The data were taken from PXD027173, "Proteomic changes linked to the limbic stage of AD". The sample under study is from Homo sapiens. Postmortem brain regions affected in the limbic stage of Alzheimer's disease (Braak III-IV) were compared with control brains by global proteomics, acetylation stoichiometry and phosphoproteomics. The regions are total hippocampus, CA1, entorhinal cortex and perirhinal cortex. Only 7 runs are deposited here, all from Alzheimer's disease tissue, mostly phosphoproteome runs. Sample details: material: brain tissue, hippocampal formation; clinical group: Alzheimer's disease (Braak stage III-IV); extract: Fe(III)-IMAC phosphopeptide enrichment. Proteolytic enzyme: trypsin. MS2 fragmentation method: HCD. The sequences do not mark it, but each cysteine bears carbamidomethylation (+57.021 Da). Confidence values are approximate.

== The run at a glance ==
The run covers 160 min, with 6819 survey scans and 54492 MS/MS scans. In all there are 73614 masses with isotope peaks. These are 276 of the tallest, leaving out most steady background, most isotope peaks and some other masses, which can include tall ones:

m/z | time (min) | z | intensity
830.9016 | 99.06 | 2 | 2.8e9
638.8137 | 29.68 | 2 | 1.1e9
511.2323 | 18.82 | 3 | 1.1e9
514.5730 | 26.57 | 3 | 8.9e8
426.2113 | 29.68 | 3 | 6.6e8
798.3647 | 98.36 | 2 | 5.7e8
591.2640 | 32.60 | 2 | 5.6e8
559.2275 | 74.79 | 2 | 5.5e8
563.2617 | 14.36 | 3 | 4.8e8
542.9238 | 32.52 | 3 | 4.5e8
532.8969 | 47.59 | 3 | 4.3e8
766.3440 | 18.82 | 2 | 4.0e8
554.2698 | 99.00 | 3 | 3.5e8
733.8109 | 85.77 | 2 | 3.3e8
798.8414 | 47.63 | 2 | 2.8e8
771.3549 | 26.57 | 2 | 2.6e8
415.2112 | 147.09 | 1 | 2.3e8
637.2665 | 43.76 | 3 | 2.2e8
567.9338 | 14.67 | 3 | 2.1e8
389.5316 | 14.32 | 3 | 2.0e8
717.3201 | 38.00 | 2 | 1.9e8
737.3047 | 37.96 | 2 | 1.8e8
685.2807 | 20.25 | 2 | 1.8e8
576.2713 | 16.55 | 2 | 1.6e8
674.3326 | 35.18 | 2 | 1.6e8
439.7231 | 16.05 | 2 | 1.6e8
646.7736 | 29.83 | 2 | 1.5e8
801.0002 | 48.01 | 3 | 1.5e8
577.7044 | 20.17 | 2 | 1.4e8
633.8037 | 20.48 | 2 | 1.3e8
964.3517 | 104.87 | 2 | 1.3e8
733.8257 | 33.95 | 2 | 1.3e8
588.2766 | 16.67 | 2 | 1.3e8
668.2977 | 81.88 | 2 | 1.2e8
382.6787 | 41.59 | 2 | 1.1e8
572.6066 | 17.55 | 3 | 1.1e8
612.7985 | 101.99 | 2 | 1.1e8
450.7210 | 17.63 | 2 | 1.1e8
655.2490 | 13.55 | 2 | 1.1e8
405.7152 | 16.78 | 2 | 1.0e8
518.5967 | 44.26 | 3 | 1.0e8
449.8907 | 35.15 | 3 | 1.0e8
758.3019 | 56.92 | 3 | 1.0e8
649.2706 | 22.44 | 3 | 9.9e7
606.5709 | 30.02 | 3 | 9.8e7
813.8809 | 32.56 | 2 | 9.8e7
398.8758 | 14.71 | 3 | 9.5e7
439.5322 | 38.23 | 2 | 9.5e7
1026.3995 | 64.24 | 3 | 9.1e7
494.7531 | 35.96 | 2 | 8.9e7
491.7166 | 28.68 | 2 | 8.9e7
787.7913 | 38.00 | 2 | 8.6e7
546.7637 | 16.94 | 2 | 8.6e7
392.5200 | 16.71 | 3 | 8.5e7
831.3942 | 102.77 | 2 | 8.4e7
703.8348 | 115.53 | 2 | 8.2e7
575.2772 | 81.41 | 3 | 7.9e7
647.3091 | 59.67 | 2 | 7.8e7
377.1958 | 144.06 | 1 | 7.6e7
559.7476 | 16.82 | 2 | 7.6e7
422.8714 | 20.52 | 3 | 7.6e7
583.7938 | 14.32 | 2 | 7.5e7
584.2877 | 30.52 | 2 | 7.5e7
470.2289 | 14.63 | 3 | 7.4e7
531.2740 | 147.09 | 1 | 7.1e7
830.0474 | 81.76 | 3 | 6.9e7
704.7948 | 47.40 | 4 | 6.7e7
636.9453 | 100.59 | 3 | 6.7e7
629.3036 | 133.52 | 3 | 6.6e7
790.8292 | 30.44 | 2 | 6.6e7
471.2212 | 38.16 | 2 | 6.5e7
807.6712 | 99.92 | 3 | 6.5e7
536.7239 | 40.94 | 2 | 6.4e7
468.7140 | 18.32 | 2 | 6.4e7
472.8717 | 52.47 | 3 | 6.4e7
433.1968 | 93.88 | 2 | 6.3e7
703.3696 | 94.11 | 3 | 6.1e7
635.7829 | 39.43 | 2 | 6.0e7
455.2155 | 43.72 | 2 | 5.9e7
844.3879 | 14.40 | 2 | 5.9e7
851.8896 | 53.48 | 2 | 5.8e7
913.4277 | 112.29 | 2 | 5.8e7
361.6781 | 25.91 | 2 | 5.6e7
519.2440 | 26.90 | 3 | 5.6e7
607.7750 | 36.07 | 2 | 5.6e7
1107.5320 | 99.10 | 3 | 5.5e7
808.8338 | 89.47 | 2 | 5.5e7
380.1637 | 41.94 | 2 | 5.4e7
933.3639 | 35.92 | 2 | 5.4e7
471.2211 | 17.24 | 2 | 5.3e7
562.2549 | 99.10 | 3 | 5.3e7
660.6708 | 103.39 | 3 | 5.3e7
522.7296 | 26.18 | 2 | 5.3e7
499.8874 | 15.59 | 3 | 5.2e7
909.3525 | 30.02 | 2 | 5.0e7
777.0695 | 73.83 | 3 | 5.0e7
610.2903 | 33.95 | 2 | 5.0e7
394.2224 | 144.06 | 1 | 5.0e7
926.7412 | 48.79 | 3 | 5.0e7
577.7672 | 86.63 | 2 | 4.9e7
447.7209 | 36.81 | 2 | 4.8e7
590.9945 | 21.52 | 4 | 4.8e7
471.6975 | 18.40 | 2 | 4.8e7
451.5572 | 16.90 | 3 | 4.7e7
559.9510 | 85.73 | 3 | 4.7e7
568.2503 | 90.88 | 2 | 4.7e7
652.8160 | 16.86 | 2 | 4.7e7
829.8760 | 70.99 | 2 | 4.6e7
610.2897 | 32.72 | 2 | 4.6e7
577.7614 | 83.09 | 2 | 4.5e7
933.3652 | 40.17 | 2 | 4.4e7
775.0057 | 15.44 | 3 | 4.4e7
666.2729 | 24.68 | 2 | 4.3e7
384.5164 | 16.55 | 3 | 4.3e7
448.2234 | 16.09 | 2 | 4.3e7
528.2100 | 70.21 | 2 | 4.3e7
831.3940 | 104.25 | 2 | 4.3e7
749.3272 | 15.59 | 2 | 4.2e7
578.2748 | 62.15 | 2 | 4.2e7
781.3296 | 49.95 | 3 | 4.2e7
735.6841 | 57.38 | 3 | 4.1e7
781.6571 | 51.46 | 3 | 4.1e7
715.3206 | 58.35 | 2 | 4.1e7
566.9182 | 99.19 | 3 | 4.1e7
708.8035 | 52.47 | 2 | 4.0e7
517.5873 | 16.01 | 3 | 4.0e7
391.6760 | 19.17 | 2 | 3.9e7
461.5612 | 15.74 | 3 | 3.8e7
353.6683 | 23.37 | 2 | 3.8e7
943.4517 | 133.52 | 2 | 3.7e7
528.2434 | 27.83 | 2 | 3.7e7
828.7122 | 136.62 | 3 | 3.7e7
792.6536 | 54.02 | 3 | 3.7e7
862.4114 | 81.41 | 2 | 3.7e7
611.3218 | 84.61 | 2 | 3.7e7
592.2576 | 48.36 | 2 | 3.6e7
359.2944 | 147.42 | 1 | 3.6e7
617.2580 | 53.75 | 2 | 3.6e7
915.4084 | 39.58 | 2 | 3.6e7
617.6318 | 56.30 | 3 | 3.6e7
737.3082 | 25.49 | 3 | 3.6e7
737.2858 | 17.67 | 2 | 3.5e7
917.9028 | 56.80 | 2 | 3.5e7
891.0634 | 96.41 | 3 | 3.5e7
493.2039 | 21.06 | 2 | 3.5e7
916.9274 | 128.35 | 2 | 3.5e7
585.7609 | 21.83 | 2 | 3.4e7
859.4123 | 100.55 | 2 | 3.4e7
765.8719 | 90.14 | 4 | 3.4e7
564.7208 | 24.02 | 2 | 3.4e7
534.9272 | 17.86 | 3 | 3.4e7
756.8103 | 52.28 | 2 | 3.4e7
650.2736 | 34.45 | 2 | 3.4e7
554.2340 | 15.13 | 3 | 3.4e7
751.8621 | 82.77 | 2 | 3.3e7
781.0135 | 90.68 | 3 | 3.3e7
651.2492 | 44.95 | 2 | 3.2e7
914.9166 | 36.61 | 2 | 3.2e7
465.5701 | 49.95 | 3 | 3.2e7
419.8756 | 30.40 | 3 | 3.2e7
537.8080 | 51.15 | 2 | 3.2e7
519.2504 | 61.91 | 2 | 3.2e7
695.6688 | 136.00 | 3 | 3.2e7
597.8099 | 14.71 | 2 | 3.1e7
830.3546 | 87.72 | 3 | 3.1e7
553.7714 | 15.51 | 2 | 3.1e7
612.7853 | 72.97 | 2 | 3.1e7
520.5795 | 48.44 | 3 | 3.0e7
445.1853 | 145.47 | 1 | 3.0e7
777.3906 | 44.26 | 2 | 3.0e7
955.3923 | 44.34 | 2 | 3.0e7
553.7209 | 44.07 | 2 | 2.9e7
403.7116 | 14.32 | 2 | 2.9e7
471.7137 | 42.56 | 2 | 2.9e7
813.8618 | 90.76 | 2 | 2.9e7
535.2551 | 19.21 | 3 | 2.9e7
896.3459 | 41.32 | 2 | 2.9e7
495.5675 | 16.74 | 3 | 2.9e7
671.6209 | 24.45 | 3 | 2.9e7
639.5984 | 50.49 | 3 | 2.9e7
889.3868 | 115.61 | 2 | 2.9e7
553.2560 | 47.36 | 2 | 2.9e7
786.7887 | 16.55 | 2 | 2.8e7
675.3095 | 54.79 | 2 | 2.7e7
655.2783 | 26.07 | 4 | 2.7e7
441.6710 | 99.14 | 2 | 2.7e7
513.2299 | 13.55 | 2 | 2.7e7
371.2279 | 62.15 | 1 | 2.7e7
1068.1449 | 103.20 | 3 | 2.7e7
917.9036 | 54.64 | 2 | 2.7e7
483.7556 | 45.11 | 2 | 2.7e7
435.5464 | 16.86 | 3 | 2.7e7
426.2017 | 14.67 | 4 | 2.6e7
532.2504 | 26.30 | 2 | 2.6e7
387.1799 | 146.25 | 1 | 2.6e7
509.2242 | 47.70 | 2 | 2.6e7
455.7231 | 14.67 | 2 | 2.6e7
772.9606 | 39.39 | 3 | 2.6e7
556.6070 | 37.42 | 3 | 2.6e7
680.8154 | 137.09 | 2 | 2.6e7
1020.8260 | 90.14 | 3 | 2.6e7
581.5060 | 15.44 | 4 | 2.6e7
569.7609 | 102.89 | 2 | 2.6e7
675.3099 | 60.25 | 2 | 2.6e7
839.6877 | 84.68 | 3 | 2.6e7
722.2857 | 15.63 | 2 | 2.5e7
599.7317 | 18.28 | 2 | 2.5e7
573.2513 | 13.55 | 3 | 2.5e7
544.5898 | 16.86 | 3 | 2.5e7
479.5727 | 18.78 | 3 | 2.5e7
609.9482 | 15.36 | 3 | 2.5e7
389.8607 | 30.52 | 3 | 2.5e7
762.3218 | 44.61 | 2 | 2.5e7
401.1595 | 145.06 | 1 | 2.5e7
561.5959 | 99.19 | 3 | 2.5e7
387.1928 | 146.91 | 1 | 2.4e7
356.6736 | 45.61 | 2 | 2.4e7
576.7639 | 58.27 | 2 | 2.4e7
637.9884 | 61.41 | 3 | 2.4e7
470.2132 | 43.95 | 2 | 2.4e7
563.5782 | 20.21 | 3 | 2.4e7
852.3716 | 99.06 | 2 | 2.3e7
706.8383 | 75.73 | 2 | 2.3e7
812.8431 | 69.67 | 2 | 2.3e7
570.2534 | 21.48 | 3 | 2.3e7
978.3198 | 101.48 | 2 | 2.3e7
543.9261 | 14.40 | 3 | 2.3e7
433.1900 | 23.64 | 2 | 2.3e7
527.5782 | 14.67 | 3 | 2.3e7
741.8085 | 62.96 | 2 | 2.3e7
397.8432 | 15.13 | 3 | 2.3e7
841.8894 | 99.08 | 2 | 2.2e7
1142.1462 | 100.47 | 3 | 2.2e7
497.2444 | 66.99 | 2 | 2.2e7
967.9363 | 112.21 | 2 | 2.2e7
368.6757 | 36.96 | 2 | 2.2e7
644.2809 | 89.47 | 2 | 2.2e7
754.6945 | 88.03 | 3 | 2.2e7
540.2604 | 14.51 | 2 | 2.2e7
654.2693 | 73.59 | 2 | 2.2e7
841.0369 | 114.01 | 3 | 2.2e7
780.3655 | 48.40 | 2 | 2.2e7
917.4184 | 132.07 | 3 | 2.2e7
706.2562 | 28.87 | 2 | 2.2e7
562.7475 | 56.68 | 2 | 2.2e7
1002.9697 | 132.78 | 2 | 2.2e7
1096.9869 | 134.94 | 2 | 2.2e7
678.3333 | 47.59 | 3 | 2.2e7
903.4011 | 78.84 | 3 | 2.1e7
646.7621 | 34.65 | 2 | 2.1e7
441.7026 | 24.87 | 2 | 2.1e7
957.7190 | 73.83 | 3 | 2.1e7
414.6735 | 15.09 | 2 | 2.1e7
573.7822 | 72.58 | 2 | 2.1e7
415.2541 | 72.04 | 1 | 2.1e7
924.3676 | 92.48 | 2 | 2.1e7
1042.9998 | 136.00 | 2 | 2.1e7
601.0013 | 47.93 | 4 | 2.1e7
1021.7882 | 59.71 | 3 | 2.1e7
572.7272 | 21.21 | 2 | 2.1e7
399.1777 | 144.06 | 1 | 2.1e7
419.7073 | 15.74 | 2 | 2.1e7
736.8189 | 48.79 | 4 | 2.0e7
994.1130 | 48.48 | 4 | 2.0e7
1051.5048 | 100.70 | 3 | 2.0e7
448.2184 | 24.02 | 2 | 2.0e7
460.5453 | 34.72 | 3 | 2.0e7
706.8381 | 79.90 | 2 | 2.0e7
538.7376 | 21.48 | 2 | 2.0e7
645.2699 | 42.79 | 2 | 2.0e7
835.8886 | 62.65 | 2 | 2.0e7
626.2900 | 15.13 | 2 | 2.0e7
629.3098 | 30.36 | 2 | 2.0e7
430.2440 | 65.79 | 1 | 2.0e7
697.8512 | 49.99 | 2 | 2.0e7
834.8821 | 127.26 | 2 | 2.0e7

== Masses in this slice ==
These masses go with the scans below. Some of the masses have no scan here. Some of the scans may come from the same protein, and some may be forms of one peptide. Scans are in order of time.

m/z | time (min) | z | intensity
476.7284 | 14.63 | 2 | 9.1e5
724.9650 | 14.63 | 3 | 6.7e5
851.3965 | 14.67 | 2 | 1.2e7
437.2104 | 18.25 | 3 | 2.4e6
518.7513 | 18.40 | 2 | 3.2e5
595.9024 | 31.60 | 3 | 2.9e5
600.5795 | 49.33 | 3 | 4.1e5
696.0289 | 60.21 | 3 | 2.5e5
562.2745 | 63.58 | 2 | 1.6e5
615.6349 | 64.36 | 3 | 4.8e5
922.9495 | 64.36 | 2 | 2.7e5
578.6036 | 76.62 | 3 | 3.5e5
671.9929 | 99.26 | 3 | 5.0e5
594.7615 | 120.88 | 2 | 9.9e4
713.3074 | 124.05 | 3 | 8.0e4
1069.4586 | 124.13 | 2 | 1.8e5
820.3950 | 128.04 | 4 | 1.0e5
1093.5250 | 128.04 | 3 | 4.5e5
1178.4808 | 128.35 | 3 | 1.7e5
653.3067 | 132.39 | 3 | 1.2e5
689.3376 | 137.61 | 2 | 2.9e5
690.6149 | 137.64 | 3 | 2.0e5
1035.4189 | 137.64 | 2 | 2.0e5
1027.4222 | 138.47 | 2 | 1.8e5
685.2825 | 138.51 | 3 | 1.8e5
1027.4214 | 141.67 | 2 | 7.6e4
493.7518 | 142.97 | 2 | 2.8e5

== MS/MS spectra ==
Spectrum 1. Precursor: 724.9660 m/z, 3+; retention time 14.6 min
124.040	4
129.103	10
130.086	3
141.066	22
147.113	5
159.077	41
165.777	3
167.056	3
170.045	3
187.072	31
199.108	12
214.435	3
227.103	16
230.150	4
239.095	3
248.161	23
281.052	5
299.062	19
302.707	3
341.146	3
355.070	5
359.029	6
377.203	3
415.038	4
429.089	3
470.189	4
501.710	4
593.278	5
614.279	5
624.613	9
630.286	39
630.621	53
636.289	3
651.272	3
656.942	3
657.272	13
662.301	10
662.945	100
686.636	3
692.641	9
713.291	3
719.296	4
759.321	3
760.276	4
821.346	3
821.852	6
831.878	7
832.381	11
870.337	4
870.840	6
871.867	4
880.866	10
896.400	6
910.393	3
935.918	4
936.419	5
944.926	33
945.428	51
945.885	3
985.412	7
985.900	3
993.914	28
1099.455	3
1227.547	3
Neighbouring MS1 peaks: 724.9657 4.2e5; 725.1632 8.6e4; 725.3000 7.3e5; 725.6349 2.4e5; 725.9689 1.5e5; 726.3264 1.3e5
Fragment annotation:
y(1): 147.113
y(2): 248.161
y(3): 377.203
y(5): 593.278
y(6): 760.276
y(8)++: 501.710
y(12)++: 759.321
y(14)++: 880.866
y(16)++: 993.914
y(16)+++: 662.945
b(2): 187.072
y(1)-H2O: 129.103
y(1)-NH3: 130.086
y(2)-H2O: 230.150
y(6)-H3PO4: 662.301
y(14)-H3PO4++: 831.878
y(14)-H2O++: 871.867
y(15)-H3PO4++: 896.400
y(16)-H3PO4++: 944.926
a(2): 159.077
precursor-NH3+++: 719.296
int PEN: 341.146
int EPEN: 470.189
y(14)-H3PO4++ isotope: 832.381
y(16)-H3PO4++ isotope: 945.428
Putative IDs:
1. GEPENEEKEENKS[+79.9663]SEETK, fairly confident, 95%
2. GEPENEEKEENKSS[+79.9663]EETK, doubtful, 5%
Too few site-determining ions to place the modification firmly.
Protein: Heterochromatin protein 1-binding protein 3 (HP1BP3, Q5SSJ5)

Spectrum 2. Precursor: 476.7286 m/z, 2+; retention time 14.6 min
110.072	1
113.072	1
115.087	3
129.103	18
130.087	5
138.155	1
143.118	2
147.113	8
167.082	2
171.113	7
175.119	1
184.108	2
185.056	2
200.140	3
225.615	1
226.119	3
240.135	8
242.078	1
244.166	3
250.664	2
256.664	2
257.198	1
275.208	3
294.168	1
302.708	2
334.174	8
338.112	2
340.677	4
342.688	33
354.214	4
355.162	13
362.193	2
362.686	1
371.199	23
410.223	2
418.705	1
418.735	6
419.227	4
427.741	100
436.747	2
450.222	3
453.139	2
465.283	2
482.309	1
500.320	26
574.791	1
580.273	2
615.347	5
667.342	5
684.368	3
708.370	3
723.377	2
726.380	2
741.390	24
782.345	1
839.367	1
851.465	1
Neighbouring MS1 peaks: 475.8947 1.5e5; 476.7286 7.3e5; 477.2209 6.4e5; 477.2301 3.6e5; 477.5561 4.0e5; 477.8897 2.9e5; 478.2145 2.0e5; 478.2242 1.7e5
Fragment annotation:
y(1): 147.113
y(2): 275.208
y(4): 500.320
y(4)++: 250.664
y(5): 615.347
y(6): 782.345
y(7): 839.367
b(2): 171.113
b(3): 338.112
b(4): 453.139
y(1)-H2O: 129.103
y(1)-NH3: 130.087
y(2)-H2O: 257.198
y(4)-H2O: 482.309
y(6)-H3PO4: 684.368
y(6)-H3PO4++: 342.688
y(7)-H3PO4: 741.390
y(7)-H3PO4++: 371.199
b(3)-H3PO4: 240.135
b(4)-H3PO4: 355.162
b(6)-H3PO4: 580.273
b(7)-H3PO4: 708.370
a(2): 143.118
precursor-H3PO4++: 427.741
int PQ: 226.119
int PQK: 354.214
Putative IDs:
1. LGS[+79.9663]DPQKK, confident, 99%
Protein: Cytosolic non-specific dipeptidase (CNDP2, Q96KP4)

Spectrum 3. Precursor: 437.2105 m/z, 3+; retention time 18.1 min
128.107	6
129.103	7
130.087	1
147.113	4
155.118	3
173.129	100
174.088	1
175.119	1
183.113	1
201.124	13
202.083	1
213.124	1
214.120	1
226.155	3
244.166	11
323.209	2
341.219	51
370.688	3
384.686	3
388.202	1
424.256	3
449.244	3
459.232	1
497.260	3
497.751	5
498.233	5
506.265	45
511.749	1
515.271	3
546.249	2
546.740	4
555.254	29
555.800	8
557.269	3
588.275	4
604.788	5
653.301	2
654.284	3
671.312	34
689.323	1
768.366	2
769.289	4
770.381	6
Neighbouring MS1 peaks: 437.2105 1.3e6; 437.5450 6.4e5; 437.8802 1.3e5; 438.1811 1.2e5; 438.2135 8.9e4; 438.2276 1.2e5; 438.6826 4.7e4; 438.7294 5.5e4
Fragment annotation:
y(1): 147.113
y(2): 244.166
y(3): 341.219
y(8)++: 498.233
y(9)++: 555.254
y(10)++: 604.788
b(2): 201.124
y(1)-H2O: 129.103
y(1)-NH3: 130.087
y(2)-H2O: 226.155
y(3)-H2O: 323.209
y(4)-H3PO4: 424.256
y(8)-H3PO4++: 449.244
y(9)-H3PO4++: 506.265
y(9)-H2O++: 546.249
y(9)-NH3++: 546.740
y(10)-H3PO4++: 555.800
b(2)-H2O: 183.113
b(7)-H2O: 770.381
a(2): 173.129
int NS-CO: 174.088
int NS: 202.083
int VN: 214.120
int NSTR: 459.232
Putative IDs:
1. TVNSTRET[+79.9663]PPK, tentative, 50%
2. TVNS[+79.9663]TRETPPK, doubtful, 35%
3. TVNST[+79.9663]RETPPK, doubtful, 15%
Too few site-determining ions to place the modification firmly.
Protein: Heterochromatin protein 1-binding protein 3 (HP1BP3, Q5SSJ5)

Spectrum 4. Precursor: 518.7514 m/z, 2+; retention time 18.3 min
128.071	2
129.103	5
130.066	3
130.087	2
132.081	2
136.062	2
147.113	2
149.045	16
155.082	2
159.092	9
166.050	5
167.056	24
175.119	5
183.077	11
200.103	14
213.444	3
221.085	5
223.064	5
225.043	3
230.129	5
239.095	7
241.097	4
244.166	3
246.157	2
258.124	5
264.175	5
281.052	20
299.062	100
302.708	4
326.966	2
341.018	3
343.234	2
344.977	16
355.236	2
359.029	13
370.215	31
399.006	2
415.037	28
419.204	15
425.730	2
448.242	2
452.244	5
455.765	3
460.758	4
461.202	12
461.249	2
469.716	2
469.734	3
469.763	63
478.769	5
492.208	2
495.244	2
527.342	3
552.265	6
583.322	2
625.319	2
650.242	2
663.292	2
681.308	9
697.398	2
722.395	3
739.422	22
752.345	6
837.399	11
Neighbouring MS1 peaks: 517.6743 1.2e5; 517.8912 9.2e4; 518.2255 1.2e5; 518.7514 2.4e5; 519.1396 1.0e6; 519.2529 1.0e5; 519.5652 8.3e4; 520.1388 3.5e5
Fragment annotation:
y(1): 175.119
y(4): 625.319
y(6): 837.399
y(6)++: 419.204
b(2): 200.103
y(4)-H3PO4: 527.342
y(4)-H3PO4++: 264.175
y(6)-H3PO4: 739.422
y(6)-H3PO4++: 370.215
b(2)-NH3: 183.077
precursor-H3PO4++: 469.763
int PDT[+79.9663]LR: 663.292
Putative IDs:
1. AQPDT[+79.9663]LRR, doubtful, 30%
Protein: Rho-related GTP-binding protein RhoG (RHOG, P84095), if the peptide is right

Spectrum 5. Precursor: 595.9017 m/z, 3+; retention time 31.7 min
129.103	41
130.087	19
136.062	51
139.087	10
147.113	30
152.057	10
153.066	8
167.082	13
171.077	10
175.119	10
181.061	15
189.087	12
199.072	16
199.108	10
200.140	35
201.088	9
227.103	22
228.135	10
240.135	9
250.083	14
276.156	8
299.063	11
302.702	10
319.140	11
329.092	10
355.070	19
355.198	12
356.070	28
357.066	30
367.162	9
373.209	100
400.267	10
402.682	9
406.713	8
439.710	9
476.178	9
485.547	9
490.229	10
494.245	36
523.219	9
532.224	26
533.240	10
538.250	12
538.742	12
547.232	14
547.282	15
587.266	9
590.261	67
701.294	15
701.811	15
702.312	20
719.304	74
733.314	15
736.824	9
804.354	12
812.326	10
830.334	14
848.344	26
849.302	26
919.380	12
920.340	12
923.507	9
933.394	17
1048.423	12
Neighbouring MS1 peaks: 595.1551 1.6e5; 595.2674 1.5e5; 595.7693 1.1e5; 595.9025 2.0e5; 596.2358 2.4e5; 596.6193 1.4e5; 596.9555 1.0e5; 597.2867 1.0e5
Fragment annotation:
y(1): 147.113
y(2): 276.156
y(3): 373.209
y(4): 533.240
y(5): 590.261
y(6): 719.304
y(7): 848.344
y(8): 919.380
y(9): 1048.423
y(12)++: 701.811
y(1)-H2O: 129.103
y(1)-NH3: 130.087
y(3)-H2O: 355.198
y(6)-H2O: 701.294
y(7)-H2O: 830.334
b(2)-H2O: 199.072
b(7)-H2O: 849.302
b(8)-H2O: 920.340
a(2): 189.087
int PE-CO: 199.108
int EA: 201.088
int PE: 227.103
y(12)++ isotope: 702.312
Putative IDs:
1. ESS[+79.9663]PEKEAEEGCPEK, leaning, 70%
2. ES[+79.9663]SPEKEAEEGCPEK, doubtful, 30%
Too few site-determining ions to place the modification firmly.
Protein: 17S U2 SnRNP complex component HTATSF1 (HTATSF1, O43719)

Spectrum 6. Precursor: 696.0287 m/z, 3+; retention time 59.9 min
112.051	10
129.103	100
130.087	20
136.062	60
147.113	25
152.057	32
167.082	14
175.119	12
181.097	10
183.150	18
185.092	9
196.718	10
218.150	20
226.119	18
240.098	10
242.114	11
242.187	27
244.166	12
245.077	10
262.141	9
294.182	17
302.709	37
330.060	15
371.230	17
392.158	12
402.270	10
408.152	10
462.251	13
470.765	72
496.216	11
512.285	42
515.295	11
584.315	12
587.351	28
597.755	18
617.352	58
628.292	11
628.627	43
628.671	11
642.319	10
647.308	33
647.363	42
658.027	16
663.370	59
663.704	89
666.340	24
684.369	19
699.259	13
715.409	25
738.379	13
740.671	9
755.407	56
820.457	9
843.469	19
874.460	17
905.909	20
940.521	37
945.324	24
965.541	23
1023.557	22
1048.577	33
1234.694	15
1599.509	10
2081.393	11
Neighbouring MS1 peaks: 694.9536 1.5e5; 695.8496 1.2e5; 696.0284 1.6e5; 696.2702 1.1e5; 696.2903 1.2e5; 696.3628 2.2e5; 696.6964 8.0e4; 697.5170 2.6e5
Fragment annotation:
y(1): 147.113
y(2): 218.150
y(4): 402.270
y(6): 587.351
y(6)++: 294.182
y(7): 715.409
y(8): 843.469
y(9): 940.521
y(9)++: 470.765
y(12)++: 666.340
b(2): 242.187
b(3): 371.230
b(6): 684.369
b(7): 755.407
b(9): 965.541
y(1)-H2O: 129.103
y(1)-NH3: 130.087
y(9)-NH3++: 462.251
y(10)-H3PO4: 1023.557
y(10)-H3PO4++: 512.285
y(12)-H3PO4++: 617.352
b(7)-NH3: 738.379
b(10)-H3PO4: 1048.577
precursor-H3PO4+++: 663.370
int PQ: 226.119
int PIT[+79.9663]: 392.158
precursor-H3PO4+++ isotope: 663.704
Putative IDs:
1. LKEQGQAPIT[+79.9663]PQQGQALAK, confident, 99%
Protein: Rho-related GTP-binding protein RhoG (RHOG, P84095)

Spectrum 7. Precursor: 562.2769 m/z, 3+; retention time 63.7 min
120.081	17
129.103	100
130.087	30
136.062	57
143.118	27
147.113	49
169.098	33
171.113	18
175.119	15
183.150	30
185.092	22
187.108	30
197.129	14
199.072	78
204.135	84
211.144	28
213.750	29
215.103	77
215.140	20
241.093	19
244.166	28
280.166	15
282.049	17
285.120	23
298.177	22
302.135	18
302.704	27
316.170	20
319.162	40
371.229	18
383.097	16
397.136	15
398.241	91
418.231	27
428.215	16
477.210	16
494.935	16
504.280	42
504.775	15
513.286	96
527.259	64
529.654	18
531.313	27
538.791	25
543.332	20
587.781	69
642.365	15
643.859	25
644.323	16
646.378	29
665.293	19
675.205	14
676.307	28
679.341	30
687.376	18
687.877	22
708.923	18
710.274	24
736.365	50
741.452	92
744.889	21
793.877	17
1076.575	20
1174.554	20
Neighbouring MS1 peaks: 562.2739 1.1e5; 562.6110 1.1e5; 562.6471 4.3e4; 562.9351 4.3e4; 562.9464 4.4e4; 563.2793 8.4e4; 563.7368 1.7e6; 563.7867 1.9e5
Fragment annotation: none made
Putative IDs: no peptide assigned

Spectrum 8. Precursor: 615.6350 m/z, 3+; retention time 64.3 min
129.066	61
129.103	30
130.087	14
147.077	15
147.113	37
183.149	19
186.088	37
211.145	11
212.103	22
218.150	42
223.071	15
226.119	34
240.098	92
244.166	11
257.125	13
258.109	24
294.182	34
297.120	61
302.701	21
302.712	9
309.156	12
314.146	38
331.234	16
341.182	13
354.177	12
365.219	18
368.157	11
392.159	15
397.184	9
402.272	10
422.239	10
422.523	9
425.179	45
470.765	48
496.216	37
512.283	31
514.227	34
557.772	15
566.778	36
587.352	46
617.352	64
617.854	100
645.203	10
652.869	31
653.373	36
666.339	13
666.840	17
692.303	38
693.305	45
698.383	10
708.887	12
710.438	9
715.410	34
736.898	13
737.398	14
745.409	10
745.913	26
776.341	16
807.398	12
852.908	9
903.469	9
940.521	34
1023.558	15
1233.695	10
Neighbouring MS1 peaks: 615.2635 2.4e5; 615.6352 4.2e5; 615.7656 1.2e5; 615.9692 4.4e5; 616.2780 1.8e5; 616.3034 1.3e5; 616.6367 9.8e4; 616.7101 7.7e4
Compared with scan 6, this peptide measures about 241.18 Da lighter. Recurring here: scan 6's y(2), y(4), y(6), y(6)++, y(7), y(9), y(9)++ and y(12)++. Shifted by that mass: that scan's b(7) to 514.227 (b(5) here).
Fragment annotation:
y(1): 147.113
y(2): 218.150
y(3): 331.234
y(4): 402.272
y(6): 587.352
y(6)++: 294.182
y(7): 715.410
y(8)++: 422.239
y(9): 940.521
y(9)++: 470.765
y(12)++: 666.339
b(2): 258.109
b(5): 514.227
y(1)-H2O: 129.103
y(1)-NH3: 130.087
y(7)-NH3: 698.383
y(10)-H3PO4: 1023.558
y(10)-H3PO4++: 512.283
y(12)-H3PO4: 1233.695
y(12)-H3PO4++: 617.352
y(13)-H3PO4++: 652.869
y(15)-H3PO4++: 745.409
b(2)-H2O: 240.098
b(3)-H2O: 297.120
b(4)-H2O: 425.179
b(5)-H2O: 496.216
b(8)-H3PO4: 807.398
int PI-CO: 183.149
int QG: 186.088
int PI: 211.145
int PQ: 226.119
int QQ: 257.125
int QGQ: 314.146
int PQQ: 354.177
int PIT[+79.9663]: 392.159
y(13)-H3PO4++ isotope: 653.373
y(12)++ isotope: 666.840
Putative IDs:
1. EQGQAPIT[+79.9663]PQQGQALAK, confident, 99%
Protein: Rho-related GTP-binding protein RhoG (RHOG, P84095)

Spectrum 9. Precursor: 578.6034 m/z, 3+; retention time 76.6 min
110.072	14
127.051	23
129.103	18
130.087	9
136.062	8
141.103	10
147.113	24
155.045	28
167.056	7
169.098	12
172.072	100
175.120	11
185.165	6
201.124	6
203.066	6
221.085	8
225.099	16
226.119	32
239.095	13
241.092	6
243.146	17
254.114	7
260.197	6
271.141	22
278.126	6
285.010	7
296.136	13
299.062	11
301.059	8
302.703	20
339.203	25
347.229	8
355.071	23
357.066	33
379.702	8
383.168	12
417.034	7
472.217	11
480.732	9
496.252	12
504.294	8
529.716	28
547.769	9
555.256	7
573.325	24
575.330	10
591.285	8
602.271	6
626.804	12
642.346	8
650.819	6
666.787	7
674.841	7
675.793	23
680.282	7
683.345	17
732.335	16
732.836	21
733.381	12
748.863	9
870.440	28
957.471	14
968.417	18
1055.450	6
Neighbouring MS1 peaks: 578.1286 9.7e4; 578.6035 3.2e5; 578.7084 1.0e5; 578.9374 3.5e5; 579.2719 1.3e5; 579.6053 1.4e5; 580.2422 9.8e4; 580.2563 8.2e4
Fragment annotation:
y(1): 147.113
y(2): 260.197
y(3): 347.229
y(5): 573.325
y(8): 968.417
y(9): 1055.450
y(12)++: 675.793
y(13)++: 732.335
b(2): 172.072
b(3): 271.141
y(1)-H2O: 129.103
y(1)-NH3: 130.087
y(6)-H3PO4: 642.346
y(8)-H3PO4: 870.440
y(9)-H3PO4: 957.471
y(10)-H3PO4++: 547.769
y(11)-H3PO4++: 591.285
y(12)-H3PO4++: 626.804
y(12)-H2O++: 666.787
y(13)-H3PO4++: 683.345
b(2)-NH3: 155.045
b(3)-NH3: 254.114
a(3): 243.146
int SI: 201.124
int SH: 225.099
int ASH-H2O: 278.126
int ASH: 296.136
int ASHS: 383.168
immonium H: 110.072
y(13)++ isotope: 732.836
Putative IDs:
1. GNVLASHSPMS[+79.9663]PESIK, confident, 99%
Protein: Dedicator of cytokinesis protein 3 (DOCK3, Q8IZD9)

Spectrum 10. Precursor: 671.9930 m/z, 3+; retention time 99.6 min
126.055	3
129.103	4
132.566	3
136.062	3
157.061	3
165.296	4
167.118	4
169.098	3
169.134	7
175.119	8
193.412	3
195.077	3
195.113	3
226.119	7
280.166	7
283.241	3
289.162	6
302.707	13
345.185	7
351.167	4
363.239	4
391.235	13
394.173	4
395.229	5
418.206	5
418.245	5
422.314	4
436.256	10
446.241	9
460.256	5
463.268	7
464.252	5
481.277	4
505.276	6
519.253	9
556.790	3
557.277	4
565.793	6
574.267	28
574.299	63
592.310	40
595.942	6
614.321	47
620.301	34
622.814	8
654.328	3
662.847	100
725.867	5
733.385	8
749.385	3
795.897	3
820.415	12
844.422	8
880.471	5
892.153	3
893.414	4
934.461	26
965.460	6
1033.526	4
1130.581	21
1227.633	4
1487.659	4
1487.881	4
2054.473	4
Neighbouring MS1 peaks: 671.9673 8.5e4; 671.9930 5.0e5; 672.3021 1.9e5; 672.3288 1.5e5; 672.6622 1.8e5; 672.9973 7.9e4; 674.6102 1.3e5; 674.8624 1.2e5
Fragment annotation:
y(1): 175.119
y(2): 289.162
y(3): 418.206
y(4): 519.253
y(5): 620.301
y(6): 733.385
y(7): 820.415
y(8): 934.461
y(9): 1033.526
y(10): 1130.581
y(10)++: 565.793
y(11): 1227.633
y(11)++: 614.321
y(12)++: 662.847
y(16)++: 880.471
y(10)-H2O++: 556.790
y(10)-NH3++: 557.277
y(12)-NH3++: 654.328
b(2)-H3PO4: 157.061
b(4)-H3PO4: 351.167
b(5)-H3PO4: 464.252
b(6)-H3PO4: 592.310
int PP-CO: 167.118
int PP: 195.113
int QP: 226.119
int PPPV: 391.235
int PPLQ: 436.256
int PPPVN: 505.276
Putative IDs:
1. SS[+79.9663]PPLQPPPVNSLTTENR, tentative, 50%
2. S[+79.9663]SPPLQPPPVNSLTTENR, tentative, 45%
Too few site-determining ions to place the modification firmly.
Protein: Ubiquitin carboxyl-terminal hydrolase CYLD (CYLD, Q9NQC7)

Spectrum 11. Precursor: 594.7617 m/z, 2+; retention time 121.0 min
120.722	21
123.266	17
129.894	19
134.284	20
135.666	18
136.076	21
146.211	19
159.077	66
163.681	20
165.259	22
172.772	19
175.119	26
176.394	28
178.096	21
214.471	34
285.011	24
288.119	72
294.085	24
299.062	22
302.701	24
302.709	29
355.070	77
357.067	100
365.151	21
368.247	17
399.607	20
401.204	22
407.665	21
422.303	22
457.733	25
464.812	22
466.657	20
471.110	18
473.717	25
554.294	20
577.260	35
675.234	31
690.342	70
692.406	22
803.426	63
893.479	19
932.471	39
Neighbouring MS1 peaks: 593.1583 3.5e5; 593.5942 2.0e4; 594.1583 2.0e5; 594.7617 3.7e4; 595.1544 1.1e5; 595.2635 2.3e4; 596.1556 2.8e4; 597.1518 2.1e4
Fragment annotation:
y(1): 175.119
y(5): 675.234
b(2): 159.077
b(3): 288.119
b(4): 401.204
y(5)-H3PO4: 577.260
y(6)-H3PO4: 690.342
y(7)-H3PO4: 803.426
y(8)-H3PO4: 932.471
Putative IDs:
1. SAELLS[+79.9663]AMMR, confident, 99%
Protein: Guanine nucleotide-binding protein G(o) subunit alpha (GNAO1, P09471)

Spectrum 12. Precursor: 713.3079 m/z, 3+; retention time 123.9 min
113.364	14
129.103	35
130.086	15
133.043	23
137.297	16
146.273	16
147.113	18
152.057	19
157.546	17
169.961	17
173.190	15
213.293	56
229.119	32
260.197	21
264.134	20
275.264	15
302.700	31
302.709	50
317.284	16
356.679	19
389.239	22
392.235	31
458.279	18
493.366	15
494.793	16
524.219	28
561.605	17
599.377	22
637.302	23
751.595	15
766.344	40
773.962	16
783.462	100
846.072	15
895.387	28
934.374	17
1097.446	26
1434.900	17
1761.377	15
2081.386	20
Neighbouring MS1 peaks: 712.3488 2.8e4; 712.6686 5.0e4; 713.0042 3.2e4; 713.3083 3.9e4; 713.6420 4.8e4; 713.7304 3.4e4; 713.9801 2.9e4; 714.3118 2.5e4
Fragment annotation:
y(1): 147.113
y(2): 260.197
y(3): 389.239
y(5): 599.377
y(7): 783.462
y(7)++: 392.235
y(1)-H2O: 129.103
y(1)-NH3: 130.086
b(3)-H3PO4: 264.134
b(5)-H3PO4: 524.219
b(6)-H3PO4: 637.302
b(7)-H3PO4: 766.344
b(8)-H3PO4: 895.387
b(10)-H3PO4: 1097.446
immonium C(cam): 133.043
Putative IDs:
1. S[+79.9663]PPEMLEESDCPSPLELK, confident, 99%
Protein: Dual specificity calcium/calmodulin-dependent 3',5'-cyclic nucleotide phosphodiesterase 1B (PDE1B, Q01064)

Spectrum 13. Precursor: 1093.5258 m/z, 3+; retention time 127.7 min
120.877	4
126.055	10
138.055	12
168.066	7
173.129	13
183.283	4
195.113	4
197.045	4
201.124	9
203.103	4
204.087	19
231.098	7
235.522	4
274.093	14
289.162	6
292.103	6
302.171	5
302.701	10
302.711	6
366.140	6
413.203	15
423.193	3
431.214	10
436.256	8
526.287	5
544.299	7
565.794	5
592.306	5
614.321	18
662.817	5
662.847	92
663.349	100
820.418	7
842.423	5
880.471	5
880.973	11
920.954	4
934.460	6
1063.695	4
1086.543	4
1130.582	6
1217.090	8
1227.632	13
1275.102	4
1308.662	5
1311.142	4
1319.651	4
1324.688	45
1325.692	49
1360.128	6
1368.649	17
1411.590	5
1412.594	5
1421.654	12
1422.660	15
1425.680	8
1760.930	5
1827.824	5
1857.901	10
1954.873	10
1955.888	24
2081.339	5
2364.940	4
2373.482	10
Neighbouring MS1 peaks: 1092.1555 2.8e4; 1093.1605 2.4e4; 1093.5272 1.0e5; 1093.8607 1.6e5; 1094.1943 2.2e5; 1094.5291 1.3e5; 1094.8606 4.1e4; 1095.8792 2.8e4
Fragment annotation:
y(2): 289.162
y(7): 820.418
y(8): 934.460
y(10): 1130.582
y(10)++: 565.794
y(11): 1227.632
y(11)++: 614.321
y(12): 1324.688
y(12)++: 662.847
y(16)++: 880.471
b(2): 201.124
b(3): 302.171
b(4): 431.214
b(5): 544.299
b(17): 1954.873
b(4)-H2O: 413.203
b(5)-H2O: 526.287
b(13)-H3PO4: 1421.654
b(26)-NH3++: 1422.660
a(2): 173.129
int PP: 195.113
int TT: 203.103
int TE: 231.098
int PPLQ: 436.256
int PPPVNS: 592.306
y(12)++ isotope: 663.349
y(12) isotope: 1325.692
Putative IDs:
1. SLTEISTDFDRSS[+79.9663]PPLQPPPVNSLTTENR, tentative, 55%
2. SLTEIS[+79.9663]TDFDRSSPPLQPPPVNSLTTENR, doubtful, 15%
3. SLTEISTDFDRS[+79.9663]SPPLQPPPVNSLTTENR, doubtful, 15%
4. SLTEIST[+79.9663]DFDRSSPPLQPPPVNSLTTENR, doubtful, 5%
Too few site-determining ions to place the modification firmly.
Protein: Ubiquitin carboxyl-terminal hydrolase CYLD (CYLD, Q9NQC7)

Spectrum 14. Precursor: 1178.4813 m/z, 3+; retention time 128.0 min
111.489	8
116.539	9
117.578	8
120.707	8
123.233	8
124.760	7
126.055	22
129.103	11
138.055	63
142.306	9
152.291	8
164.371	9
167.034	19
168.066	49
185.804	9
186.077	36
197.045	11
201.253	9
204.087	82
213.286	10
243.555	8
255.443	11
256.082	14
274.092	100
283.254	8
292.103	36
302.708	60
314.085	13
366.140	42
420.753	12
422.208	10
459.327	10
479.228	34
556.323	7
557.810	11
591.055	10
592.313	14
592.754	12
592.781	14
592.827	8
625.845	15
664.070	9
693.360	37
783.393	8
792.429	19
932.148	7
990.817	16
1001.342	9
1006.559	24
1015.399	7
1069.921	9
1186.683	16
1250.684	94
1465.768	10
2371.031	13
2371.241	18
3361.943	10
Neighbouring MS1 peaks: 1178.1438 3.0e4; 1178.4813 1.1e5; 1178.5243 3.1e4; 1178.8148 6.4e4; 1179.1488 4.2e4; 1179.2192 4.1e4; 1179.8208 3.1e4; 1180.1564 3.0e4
Fragment annotation: none made
Putative IDs: no confident match

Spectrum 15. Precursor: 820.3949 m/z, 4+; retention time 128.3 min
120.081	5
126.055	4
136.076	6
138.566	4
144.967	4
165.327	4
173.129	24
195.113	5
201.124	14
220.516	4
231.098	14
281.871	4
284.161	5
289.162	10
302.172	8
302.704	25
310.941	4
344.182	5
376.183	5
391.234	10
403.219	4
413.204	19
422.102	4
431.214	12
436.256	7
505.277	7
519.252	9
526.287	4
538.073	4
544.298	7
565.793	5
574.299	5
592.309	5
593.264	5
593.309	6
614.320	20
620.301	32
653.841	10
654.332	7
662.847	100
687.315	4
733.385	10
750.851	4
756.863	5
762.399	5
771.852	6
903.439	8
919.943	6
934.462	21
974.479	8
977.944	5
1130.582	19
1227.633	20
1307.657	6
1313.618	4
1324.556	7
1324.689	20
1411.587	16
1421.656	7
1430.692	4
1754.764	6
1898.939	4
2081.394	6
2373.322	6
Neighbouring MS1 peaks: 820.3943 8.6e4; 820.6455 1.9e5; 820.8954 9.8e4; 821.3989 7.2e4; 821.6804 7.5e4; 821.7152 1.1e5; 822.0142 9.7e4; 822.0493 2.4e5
Fragment annotation:
y(2): 289.162
y(4): 519.252
y(5): 620.301
y(6): 733.385
y(8): 934.462
y(10): 1130.582
y(10)++: 565.793
y(11): 1227.633
y(11)++: 614.320
y(12): 1324.689
y(12)++: 662.847
b(2): 201.124
b(3): 302.172
b(4): 431.214
b(5): 544.298
b(17)++: 977.944
y(12)-NH3: 1307.657
y(12)-H2O++: 653.841
y(12)-NH3++: 654.332
b(3)-H2O: 284.161
b(4)-H2O: 413.204
b(5)-H2O: 526.287
b(13)-H3PO4: 1421.656
a(2): 173.129
a(4): 403.219
int PP: 195.113
int TE: 231.098
int LTE: 344.182
int PPPV: 391.234
int PPLQ: 436.256
int PPPVN: 505.277
int PPPVNS: 592.309
immonium F: 120.081
Putative IDs:
1. SLTEISTDFDRSS[+79.9663]PPLQPPPVNSLTTENR, tentative, 60%
2. SLTEISTDFDRS[+79.9663]SPPLQPPPVNSLTTENR, doubtful, 15%
3. SLTEIS[+79.9663]TDFDRSSPPLQPPPVNSLTTENR, doubtful, 5%
4. SLTEIST[+79.9663]DFDRSSPPLQPPPVNSLTTENR, doubtful, 5%
Too few site-determining ions to place the modification firmly.
Protein: Ubiquitin carboxyl-terminal hydrolase CYLD (CYLD, Q9NQC7)

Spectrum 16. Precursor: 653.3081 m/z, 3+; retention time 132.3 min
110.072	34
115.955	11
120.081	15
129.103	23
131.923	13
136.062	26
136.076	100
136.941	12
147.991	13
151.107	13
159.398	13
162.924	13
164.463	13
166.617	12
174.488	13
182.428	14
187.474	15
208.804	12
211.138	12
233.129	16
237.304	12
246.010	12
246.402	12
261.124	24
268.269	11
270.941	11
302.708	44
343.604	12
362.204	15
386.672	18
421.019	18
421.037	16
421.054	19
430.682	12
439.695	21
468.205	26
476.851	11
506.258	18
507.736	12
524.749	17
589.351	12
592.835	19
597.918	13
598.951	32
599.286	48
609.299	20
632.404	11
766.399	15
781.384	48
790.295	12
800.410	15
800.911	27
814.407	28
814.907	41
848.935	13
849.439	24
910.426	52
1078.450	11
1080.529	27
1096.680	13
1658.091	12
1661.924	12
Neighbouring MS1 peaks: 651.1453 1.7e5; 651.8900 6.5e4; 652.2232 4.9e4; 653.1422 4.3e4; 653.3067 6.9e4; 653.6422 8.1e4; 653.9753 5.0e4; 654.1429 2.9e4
Fragment annotation:
y(4): 362.204
y(6): 506.258
y(9): 781.384
y(10): 910.426
y(12): 1080.529
y(13)++: 609.299
y(18)+++: 598.951
b(2): 261.124
b(7)++: 439.695
b(8)++: 468.205
b(9)++: 524.749
y(1)-H2O: 129.103
y(17)-H3PO4++: 800.410
y(18)-H3PO4++: 848.935
a(2): 233.129
immonium H: 110.072
immonium F: 120.081
immonium Y: 136.076
y(18)+++ isotope: 599.286
y(17)-H3PO4++ isotope: 800.911
y(18)-H3PO4++ isotope: 849.439
Putative IDs:
1. YPS[+79.9663]LSLHGIEGAFSGSGAK, tentative, 50%
2. YPSLS[+79.9663]LHGIEGAFSGSGAK, tentative, 45%
Too few site-determining ions to place the modification firmly.
Protein: Cytosolic non-specific dipeptidase (CNDP2, Q96KP4)

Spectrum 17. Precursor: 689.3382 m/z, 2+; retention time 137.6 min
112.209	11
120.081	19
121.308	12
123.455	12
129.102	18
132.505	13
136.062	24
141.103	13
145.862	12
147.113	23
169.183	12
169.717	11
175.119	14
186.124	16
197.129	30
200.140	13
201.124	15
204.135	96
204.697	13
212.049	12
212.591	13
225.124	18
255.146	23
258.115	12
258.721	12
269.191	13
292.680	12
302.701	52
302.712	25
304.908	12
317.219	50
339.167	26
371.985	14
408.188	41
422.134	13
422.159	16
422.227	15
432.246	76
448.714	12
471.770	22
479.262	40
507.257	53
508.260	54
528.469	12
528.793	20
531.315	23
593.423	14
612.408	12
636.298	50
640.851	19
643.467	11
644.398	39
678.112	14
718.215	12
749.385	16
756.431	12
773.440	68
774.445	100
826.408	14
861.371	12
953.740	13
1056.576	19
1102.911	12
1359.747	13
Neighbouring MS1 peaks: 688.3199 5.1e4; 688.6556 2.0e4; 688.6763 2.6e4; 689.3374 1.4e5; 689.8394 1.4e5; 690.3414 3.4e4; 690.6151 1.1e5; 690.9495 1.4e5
Fragment annotation:
y(1): 147.113
y(2): 204.135
y(3): 317.219
y(4): 432.246
y(5): 531.315
y(6): 644.398
y(7): 773.440
b(2): 225.124
b(4): 339.167
y(1)-H2O: 129.102
y(2)-H2O: 186.124
b(5)-H3PO4: 408.188
b(6)-H3PO4: 507.257
b(7)-H3PO4: 636.298
b(8)-H3PO4: 749.385
a(2): 197.129
Putative IDs:
1. [-17.0265]-QLGGS[+79.9663]VELVDIGK, confident, 99%
Protein: Cytosolic non-specific dipeptidase (CNDP2, Q96KP4)

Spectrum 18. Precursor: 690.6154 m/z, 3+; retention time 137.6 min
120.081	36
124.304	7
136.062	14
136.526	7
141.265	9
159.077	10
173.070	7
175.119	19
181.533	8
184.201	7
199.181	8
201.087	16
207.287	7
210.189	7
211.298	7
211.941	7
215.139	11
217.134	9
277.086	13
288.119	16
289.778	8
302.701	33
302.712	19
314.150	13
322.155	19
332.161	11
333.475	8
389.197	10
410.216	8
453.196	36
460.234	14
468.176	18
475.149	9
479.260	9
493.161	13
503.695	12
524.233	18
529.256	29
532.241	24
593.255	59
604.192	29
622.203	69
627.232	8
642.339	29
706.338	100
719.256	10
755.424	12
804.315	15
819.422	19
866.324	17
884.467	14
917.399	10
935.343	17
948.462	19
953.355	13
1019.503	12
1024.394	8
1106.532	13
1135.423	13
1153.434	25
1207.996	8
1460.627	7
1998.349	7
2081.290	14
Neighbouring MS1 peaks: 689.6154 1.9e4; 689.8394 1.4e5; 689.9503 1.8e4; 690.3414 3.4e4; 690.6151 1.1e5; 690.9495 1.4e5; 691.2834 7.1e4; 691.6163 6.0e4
Fragment annotation:
y(1): 175.119
y(2): 322.155
y(3): 453.196
y(4): 524.233
y(6): 804.315
y(7): 917.399
b(2): 277.086
b(4): 493.161
b(5): 622.203
b(6): 719.256
b(7): 866.324
b(8): 953.355
b(9): 1024.394
b(10): 1153.434
y(3)-CH4SO: 389.197
y(4)-CH4SO: 460.234
y(5)-H3PO4: 593.255
y(5)-CH4SO: 627.232
y(6)-H3PO4: 706.338
y(7)-H3PO4: 819.422
y(7)-H3PO4++: 410.216
y(8)-H3PO4: 948.462
y(9)-H3PO4: 1019.503
y(10)-H3PO4: 1106.532
b(4)-H2O: 475.149
b(5)-H2O: 604.192
b(8)-H2O: 935.343
b(10)-H2O: 1135.423
int SA: 159.077
int AE: 201.087
int SAE: 288.119
int PFS-H2O: 314.150
int PFS: 332.161
int PFSAE: 532.241
immonium F: 120.081
Putative IDs:
1. M[+15.9949]EDTEPFSAELLS[+79.9663]AMM[+15.9949]R, fairly confident, 95%
Protein: Guanine nucleotide-binding protein G(o) subunit alpha (GNAO1, P09471)

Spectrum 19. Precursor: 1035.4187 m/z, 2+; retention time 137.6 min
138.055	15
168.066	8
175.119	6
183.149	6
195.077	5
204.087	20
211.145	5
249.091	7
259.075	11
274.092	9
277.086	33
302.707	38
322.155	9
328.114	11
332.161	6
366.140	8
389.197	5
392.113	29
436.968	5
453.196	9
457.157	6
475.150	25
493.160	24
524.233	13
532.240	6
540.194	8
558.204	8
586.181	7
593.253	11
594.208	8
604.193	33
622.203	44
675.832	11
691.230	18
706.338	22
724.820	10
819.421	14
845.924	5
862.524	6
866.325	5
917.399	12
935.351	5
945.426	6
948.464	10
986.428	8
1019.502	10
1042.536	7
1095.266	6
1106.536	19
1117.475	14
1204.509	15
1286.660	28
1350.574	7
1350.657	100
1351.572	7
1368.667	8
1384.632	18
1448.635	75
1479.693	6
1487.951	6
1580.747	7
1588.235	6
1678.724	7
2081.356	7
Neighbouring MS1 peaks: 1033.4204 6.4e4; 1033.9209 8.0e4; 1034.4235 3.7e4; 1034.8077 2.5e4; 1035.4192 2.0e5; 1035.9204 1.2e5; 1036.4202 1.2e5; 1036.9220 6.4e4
The same neutral mass as scan 18, in a different charge state and at about the same time. Recurring here: that scan's b(4), b(5), b(7), y(1), y(2), y(3), y(4) and y(7).
Fragment annotation:
y(1): 175.119
y(2): 322.155
y(3): 453.196
y(4): 524.233
y(5): 691.230
y(7): 917.399
y(9): 1117.475
y(10): 1204.509
y(11): 1351.572
y(12): 1448.635
y(12)++: 724.820
y(14): 1678.724
b(2): 277.086
b(3): 392.113
b(4): 493.160
b(5): 622.203
b(7): 866.325
y(3)-CH4SO: 389.197
y(5)-H3PO4: 593.253
y(6)-H3PO4: 706.338
y(7)-H3PO4: 819.421
y(8)-H3PO4: 948.464
y(9)-H3PO4: 1019.502
y(10)-H3PO4: 1106.536
y(12)-H3PO4: 1350.657
y(12)-CH4SO: 1384.632
y(12)-H3PO4++: 675.832
y(13)-H3PO4: 1479.693
y(14)-H3PO4: 1580.747
b(2)-H2O: 259.075
b(3)-CH4SO: 328.114
b(4)-H2O: 475.150
b(5)-CH4SO: 558.204
b(5)-H2O: 604.193
b(8)-H2O: 935.351
a(2): 249.091
a(5): 594.208
precursor-H3PO4++: 986.428
int PFS: 332.161
int PFSAE: 532.240
Putative IDs:
1. M[+15.9949]EDTEPFSAELLS[+79.9663]AMM[+15.9949]R, fairly confident, 95%
Protein: Guanine nucleotide-binding protein G(o) subunit alpha (GNAO1, P09471)

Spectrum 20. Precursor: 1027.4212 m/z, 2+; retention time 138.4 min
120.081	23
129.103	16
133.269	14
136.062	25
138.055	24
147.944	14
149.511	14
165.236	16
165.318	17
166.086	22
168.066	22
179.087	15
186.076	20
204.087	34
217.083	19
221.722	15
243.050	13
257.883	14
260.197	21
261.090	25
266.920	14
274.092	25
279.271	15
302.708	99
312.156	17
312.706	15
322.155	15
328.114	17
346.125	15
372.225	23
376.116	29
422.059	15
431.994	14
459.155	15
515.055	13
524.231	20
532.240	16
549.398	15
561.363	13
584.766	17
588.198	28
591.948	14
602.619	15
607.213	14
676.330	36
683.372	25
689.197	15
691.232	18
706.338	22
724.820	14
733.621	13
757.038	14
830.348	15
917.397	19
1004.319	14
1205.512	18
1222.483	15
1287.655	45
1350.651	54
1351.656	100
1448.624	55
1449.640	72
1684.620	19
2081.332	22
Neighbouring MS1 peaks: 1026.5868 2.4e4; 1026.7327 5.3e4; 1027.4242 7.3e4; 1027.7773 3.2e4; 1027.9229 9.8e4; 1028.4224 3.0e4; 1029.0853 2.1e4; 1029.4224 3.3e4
Relative to scan 19, this peptide measures about 15.99 Da lighter. Shared peaks include that scan's y(2), y(4), y(5), y(7), y(12) and y(12)++. Moved by the same mass: that scan's b(2) to 261.090, b(3) to 376.116.
Fragment annotation:
y(2): 322.155
y(4): 524.231
y(5): 691.232
y(7): 917.397
y(12): 1448.624
y(12)++: 724.820
b(2): 261.090
b(3): 376.116
y(6)-H3PO4: 706.338
y(12)-H3PO4: 1350.651
b(4)-H2O: 459.155
b(5)-H2O: 588.198
int EDT-H2O: 328.114
int EDT: 346.125
int PFSAE: 532.240
immonium F: 120.081
y(12) isotope: 1449.640
Putative IDs:
1. MEDTEPFSAELLS[+79.9663]AMM[+15.9949]R, fairly confident, 90%
2. MEDTEPFSAELLS[+79.9663]AM[+15.9949]MR, doubtful, 10%
Too few site-determining ions to place the modification firmly.
Protein: Guanine nucleotide-binding protein G(o) subunit alpha (GNAO1, P09471)

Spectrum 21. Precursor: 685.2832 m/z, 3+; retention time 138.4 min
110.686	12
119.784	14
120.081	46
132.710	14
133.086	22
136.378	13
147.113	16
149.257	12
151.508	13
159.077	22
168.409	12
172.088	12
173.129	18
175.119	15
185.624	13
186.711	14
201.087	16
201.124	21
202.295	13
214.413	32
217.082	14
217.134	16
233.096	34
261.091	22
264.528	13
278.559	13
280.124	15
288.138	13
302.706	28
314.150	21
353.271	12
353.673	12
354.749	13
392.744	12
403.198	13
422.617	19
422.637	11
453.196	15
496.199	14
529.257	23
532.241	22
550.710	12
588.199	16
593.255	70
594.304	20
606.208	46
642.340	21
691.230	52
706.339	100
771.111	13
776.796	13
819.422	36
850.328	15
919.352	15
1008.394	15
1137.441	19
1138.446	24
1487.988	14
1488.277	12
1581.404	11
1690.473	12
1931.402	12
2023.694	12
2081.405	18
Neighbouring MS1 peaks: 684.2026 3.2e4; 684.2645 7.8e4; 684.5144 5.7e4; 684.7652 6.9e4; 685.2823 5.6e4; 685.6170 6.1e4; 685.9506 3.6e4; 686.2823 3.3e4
Compared with scan 19, this peptide measures about 16.00 Da lighter. The peaks in common include that scan's y(1), y(3) and y(5). Shifted by that mass: scan 19's b(2) to 261.091, b(5) to 606.208, b(7) to 850.328.
Fragment annotation:
y(1): 175.119
y(3): 453.196
y(5): 691.230
b(2): 261.091
b(5): 606.208
b(7): 850.328
b(9): 1008.394
b(10): 1137.441
y(5)-H3PO4: 593.255
y(6)-H3PO4: 706.339
y(6)-H3PO4++: 353.673
y(7)-H3PO4: 819.422
b(5)-H2O: 588.199
b(8)-H2O: 919.352
a(2): 233.096
int SA: 159.077
int AE: 201.087
int DT: 217.082
int PFSA: 403.198
int PFSAE: 532.241
immonium F: 120.081
b(10) isotope: 1138.446
Putative IDs:
1. MEDTEPFSAELLS[+79.9663]AMM[+15.9949]R, tentative, 55%
2. MEDTEPFSAELLS[+79.9663]AM[+15.9949]MR, tentative, 45%
Too few site-determining ions to place the modification firmly.
Protein: Guanine nucleotide-binding protein G(o) subunit alpha (GNAO1, P09471)

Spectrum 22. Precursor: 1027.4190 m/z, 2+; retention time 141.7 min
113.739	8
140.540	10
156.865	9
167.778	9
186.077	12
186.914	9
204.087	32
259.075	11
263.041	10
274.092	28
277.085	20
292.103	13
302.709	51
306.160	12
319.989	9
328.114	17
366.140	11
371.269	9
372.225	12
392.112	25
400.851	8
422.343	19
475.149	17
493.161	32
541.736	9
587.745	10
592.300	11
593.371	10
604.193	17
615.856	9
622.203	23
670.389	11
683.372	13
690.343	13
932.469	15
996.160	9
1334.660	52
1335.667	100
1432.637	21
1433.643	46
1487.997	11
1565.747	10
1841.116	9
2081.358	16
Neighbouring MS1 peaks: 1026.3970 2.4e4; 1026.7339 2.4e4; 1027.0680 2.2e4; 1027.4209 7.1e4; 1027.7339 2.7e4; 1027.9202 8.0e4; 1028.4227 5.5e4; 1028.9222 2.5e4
Against scan 19, this peptide measures about 16.00 Da lighter. Recurring here: scan 19's b(2), b(3), b(4) and b(5). Shifted by that mass: that scan's y(2) to 306.160, y(12) to 1432.637.
Fragment annotation:
y(2): 306.160
y(12): 1432.637
b(2): 277.085
b(3): 392.112
b(4): 493.161
b(5): 622.203
y(6)-H3PO4: 690.343
y(8)-H3PO4: 932.469
y(12)-H3PO4: 1334.660
b(2)-H2O: 259.075
b(3)-CH4SO: 328.114
b(4)-H2O: 475.149
b(5)-H2O: 604.193
Putative IDs:
1. M[+15.9949]EDTEPFSAELLS[+79.9663]AMMR, fairly confident, 90%
Protein: Guanine nucleotide-binding protein G(o) subunit alpha (GNAO1, P09471)

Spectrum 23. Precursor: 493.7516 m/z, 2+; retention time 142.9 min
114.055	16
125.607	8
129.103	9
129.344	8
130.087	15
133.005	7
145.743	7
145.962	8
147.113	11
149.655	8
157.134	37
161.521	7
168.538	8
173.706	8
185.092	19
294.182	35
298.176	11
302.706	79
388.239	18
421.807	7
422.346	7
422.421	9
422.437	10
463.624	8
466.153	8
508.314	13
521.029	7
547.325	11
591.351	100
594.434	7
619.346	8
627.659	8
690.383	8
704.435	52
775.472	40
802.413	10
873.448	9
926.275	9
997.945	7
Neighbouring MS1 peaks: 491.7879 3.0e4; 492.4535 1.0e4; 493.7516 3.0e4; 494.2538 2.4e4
Fragment annotation:
y(1): 147.113
y(2): 294.182
y(4): 508.314
y(6): 802.413
y(7): 873.448
b(1): 114.055
b(2): 185.092
b(3): 298.176
y(1)-H2O: 129.103
y(1)-NH3: 130.087
y(5)-H3PO4: 591.351
y(6)-H3PO4: 704.435
y(7)-H3PO4: 775.472
y(7)-H3PO4++: 388.239
Putative IDs:
1. [+42.0106]-AALT[+79.9663]TLFK, fairly confident, 95%
2. [+42.0106]-AALTT[+79.9663]LFK, doubtful, 5%
Too few site-determining ions to place the modification firmly.
Protein: Cytosolic non-specific dipeptidase (CNDP2, Q96KP4)

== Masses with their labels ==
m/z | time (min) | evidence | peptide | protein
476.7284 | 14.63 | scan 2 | LGS[+79.9663]DPQKK | CNDP2
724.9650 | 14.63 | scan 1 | GEPENEEKEENKS[+79.9663]SEETK (site uncertain) | HP1BP3
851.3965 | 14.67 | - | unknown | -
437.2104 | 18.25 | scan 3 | TVNSTRET[+79.9663]PPK (site uncertain) | HP1BP3
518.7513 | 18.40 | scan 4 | AQPDT[+79.9663]LRR (only a guess) | RHOG, if the peptide is right
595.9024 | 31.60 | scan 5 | ESS[+79.9663]PEKEAEEGCPEK (site uncertain) | HTATSF1
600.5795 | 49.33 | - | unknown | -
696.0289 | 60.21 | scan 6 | LKEQGQAPIT[+79.9663]PQQGQALAK | RHOG
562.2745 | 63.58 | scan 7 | unknown | -
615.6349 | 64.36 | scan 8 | EQGQAPIT[+79.9663]PQQGQALAK | RHOG
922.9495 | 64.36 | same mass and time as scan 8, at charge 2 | EQGQAPIT[+79.9663]PQQGQALAK | RHOG
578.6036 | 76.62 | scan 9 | GNVLASHSPMS[+79.9663]PESIK | DOCK3
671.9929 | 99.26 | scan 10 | SS[+79.9663]PPLQPPPVNSLTTENR (site uncertain) | CYLD
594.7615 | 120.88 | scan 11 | SAELLS[+79.9663]AMMR | GNAO1
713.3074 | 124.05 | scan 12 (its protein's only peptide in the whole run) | S[+79.9663]PPEMLEESDCPSPLELK | PDE1B (rests on one peptide)
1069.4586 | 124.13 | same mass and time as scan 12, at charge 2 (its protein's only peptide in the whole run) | S[+79.9663]PPEMLEESDCPSPLELK | PDE1B (rests on one peptide)
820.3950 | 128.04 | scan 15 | SLTEISTDFDRSS[+79.9663]PPLQPPPVNSLTTENR (site uncertain) | CYLD
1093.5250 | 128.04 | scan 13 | SLTEISTDFDRSS[+79.9663]PPLQPPPVNSLTTENR (site uncertain) | CYLD
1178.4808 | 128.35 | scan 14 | unknown | -
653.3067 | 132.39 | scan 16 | YPS[+79.9663]LSLHGIEGAFSGSGAK (site uncertain) | CNDP2
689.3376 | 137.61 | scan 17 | [-17.0265]-QLGGS[+79.9663]VELVDIGK | CNDP2
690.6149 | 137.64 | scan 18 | M[+15.9949]EDTEPFSAELLS[+79.9663]AMM[+15.9949]R | GNAO1
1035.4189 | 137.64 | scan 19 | M[+15.9949]EDTEPFSAELLS[+79.9663]AMM[+15.9949]R | GNAO1
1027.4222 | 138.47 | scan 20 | MEDTEPFSAELLS[+79.9663]AMM[+15.9949]R (site uncertain) | GNAO1
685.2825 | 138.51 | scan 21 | MEDTEPFSAELLS[+79.9663]AMM[+15.9949]R (site uncertain) | GNAO1
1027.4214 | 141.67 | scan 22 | M[+15.9949]EDTEPFSAELLS[+79.9663]AMMR | GNAO1
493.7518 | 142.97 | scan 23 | [+42.0106]-AALT[+79.9663]TLFK (site uncertain) | CNDP2

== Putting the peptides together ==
- Scans 1 and 3: 2 peptides of Heterochromatin protein 1-binding protein 3 (HP1BP3, Q5SSJ5). These scans cover residues 44-54 and 98-115 of its 553 residues.
- Scans 2, 16, 17 and 23: 4 peptides of Cytosolic non-specific dipeptidase (CNDP2, Q96KP4). These scans cover residues 2-9, 54-66, 85-92 and 311-329 of its 475 residues.
- Scans 6 and 8: 2 peptides of Rho-related GTP-binding protein RhoG (RHOG, P84095). These scans cover residues 129-147 of its 191 residues. Scan 4 may belong here too.
- Scans 10, 13 and 15: 2 peptides of Ubiquitin carboxyl-terminal hydrolase CYLD (CYLD, Q9NQC7). These scans cover residues 387-415 of its 956 residues.
- Scans 11, 18, 19, 20, 21 and 22: 2 peptides of Guanine nucleotide-binding protein G(o) subunit alpha (GNAO1, P09471). These scans cover residues 114-130 of its 354 residues.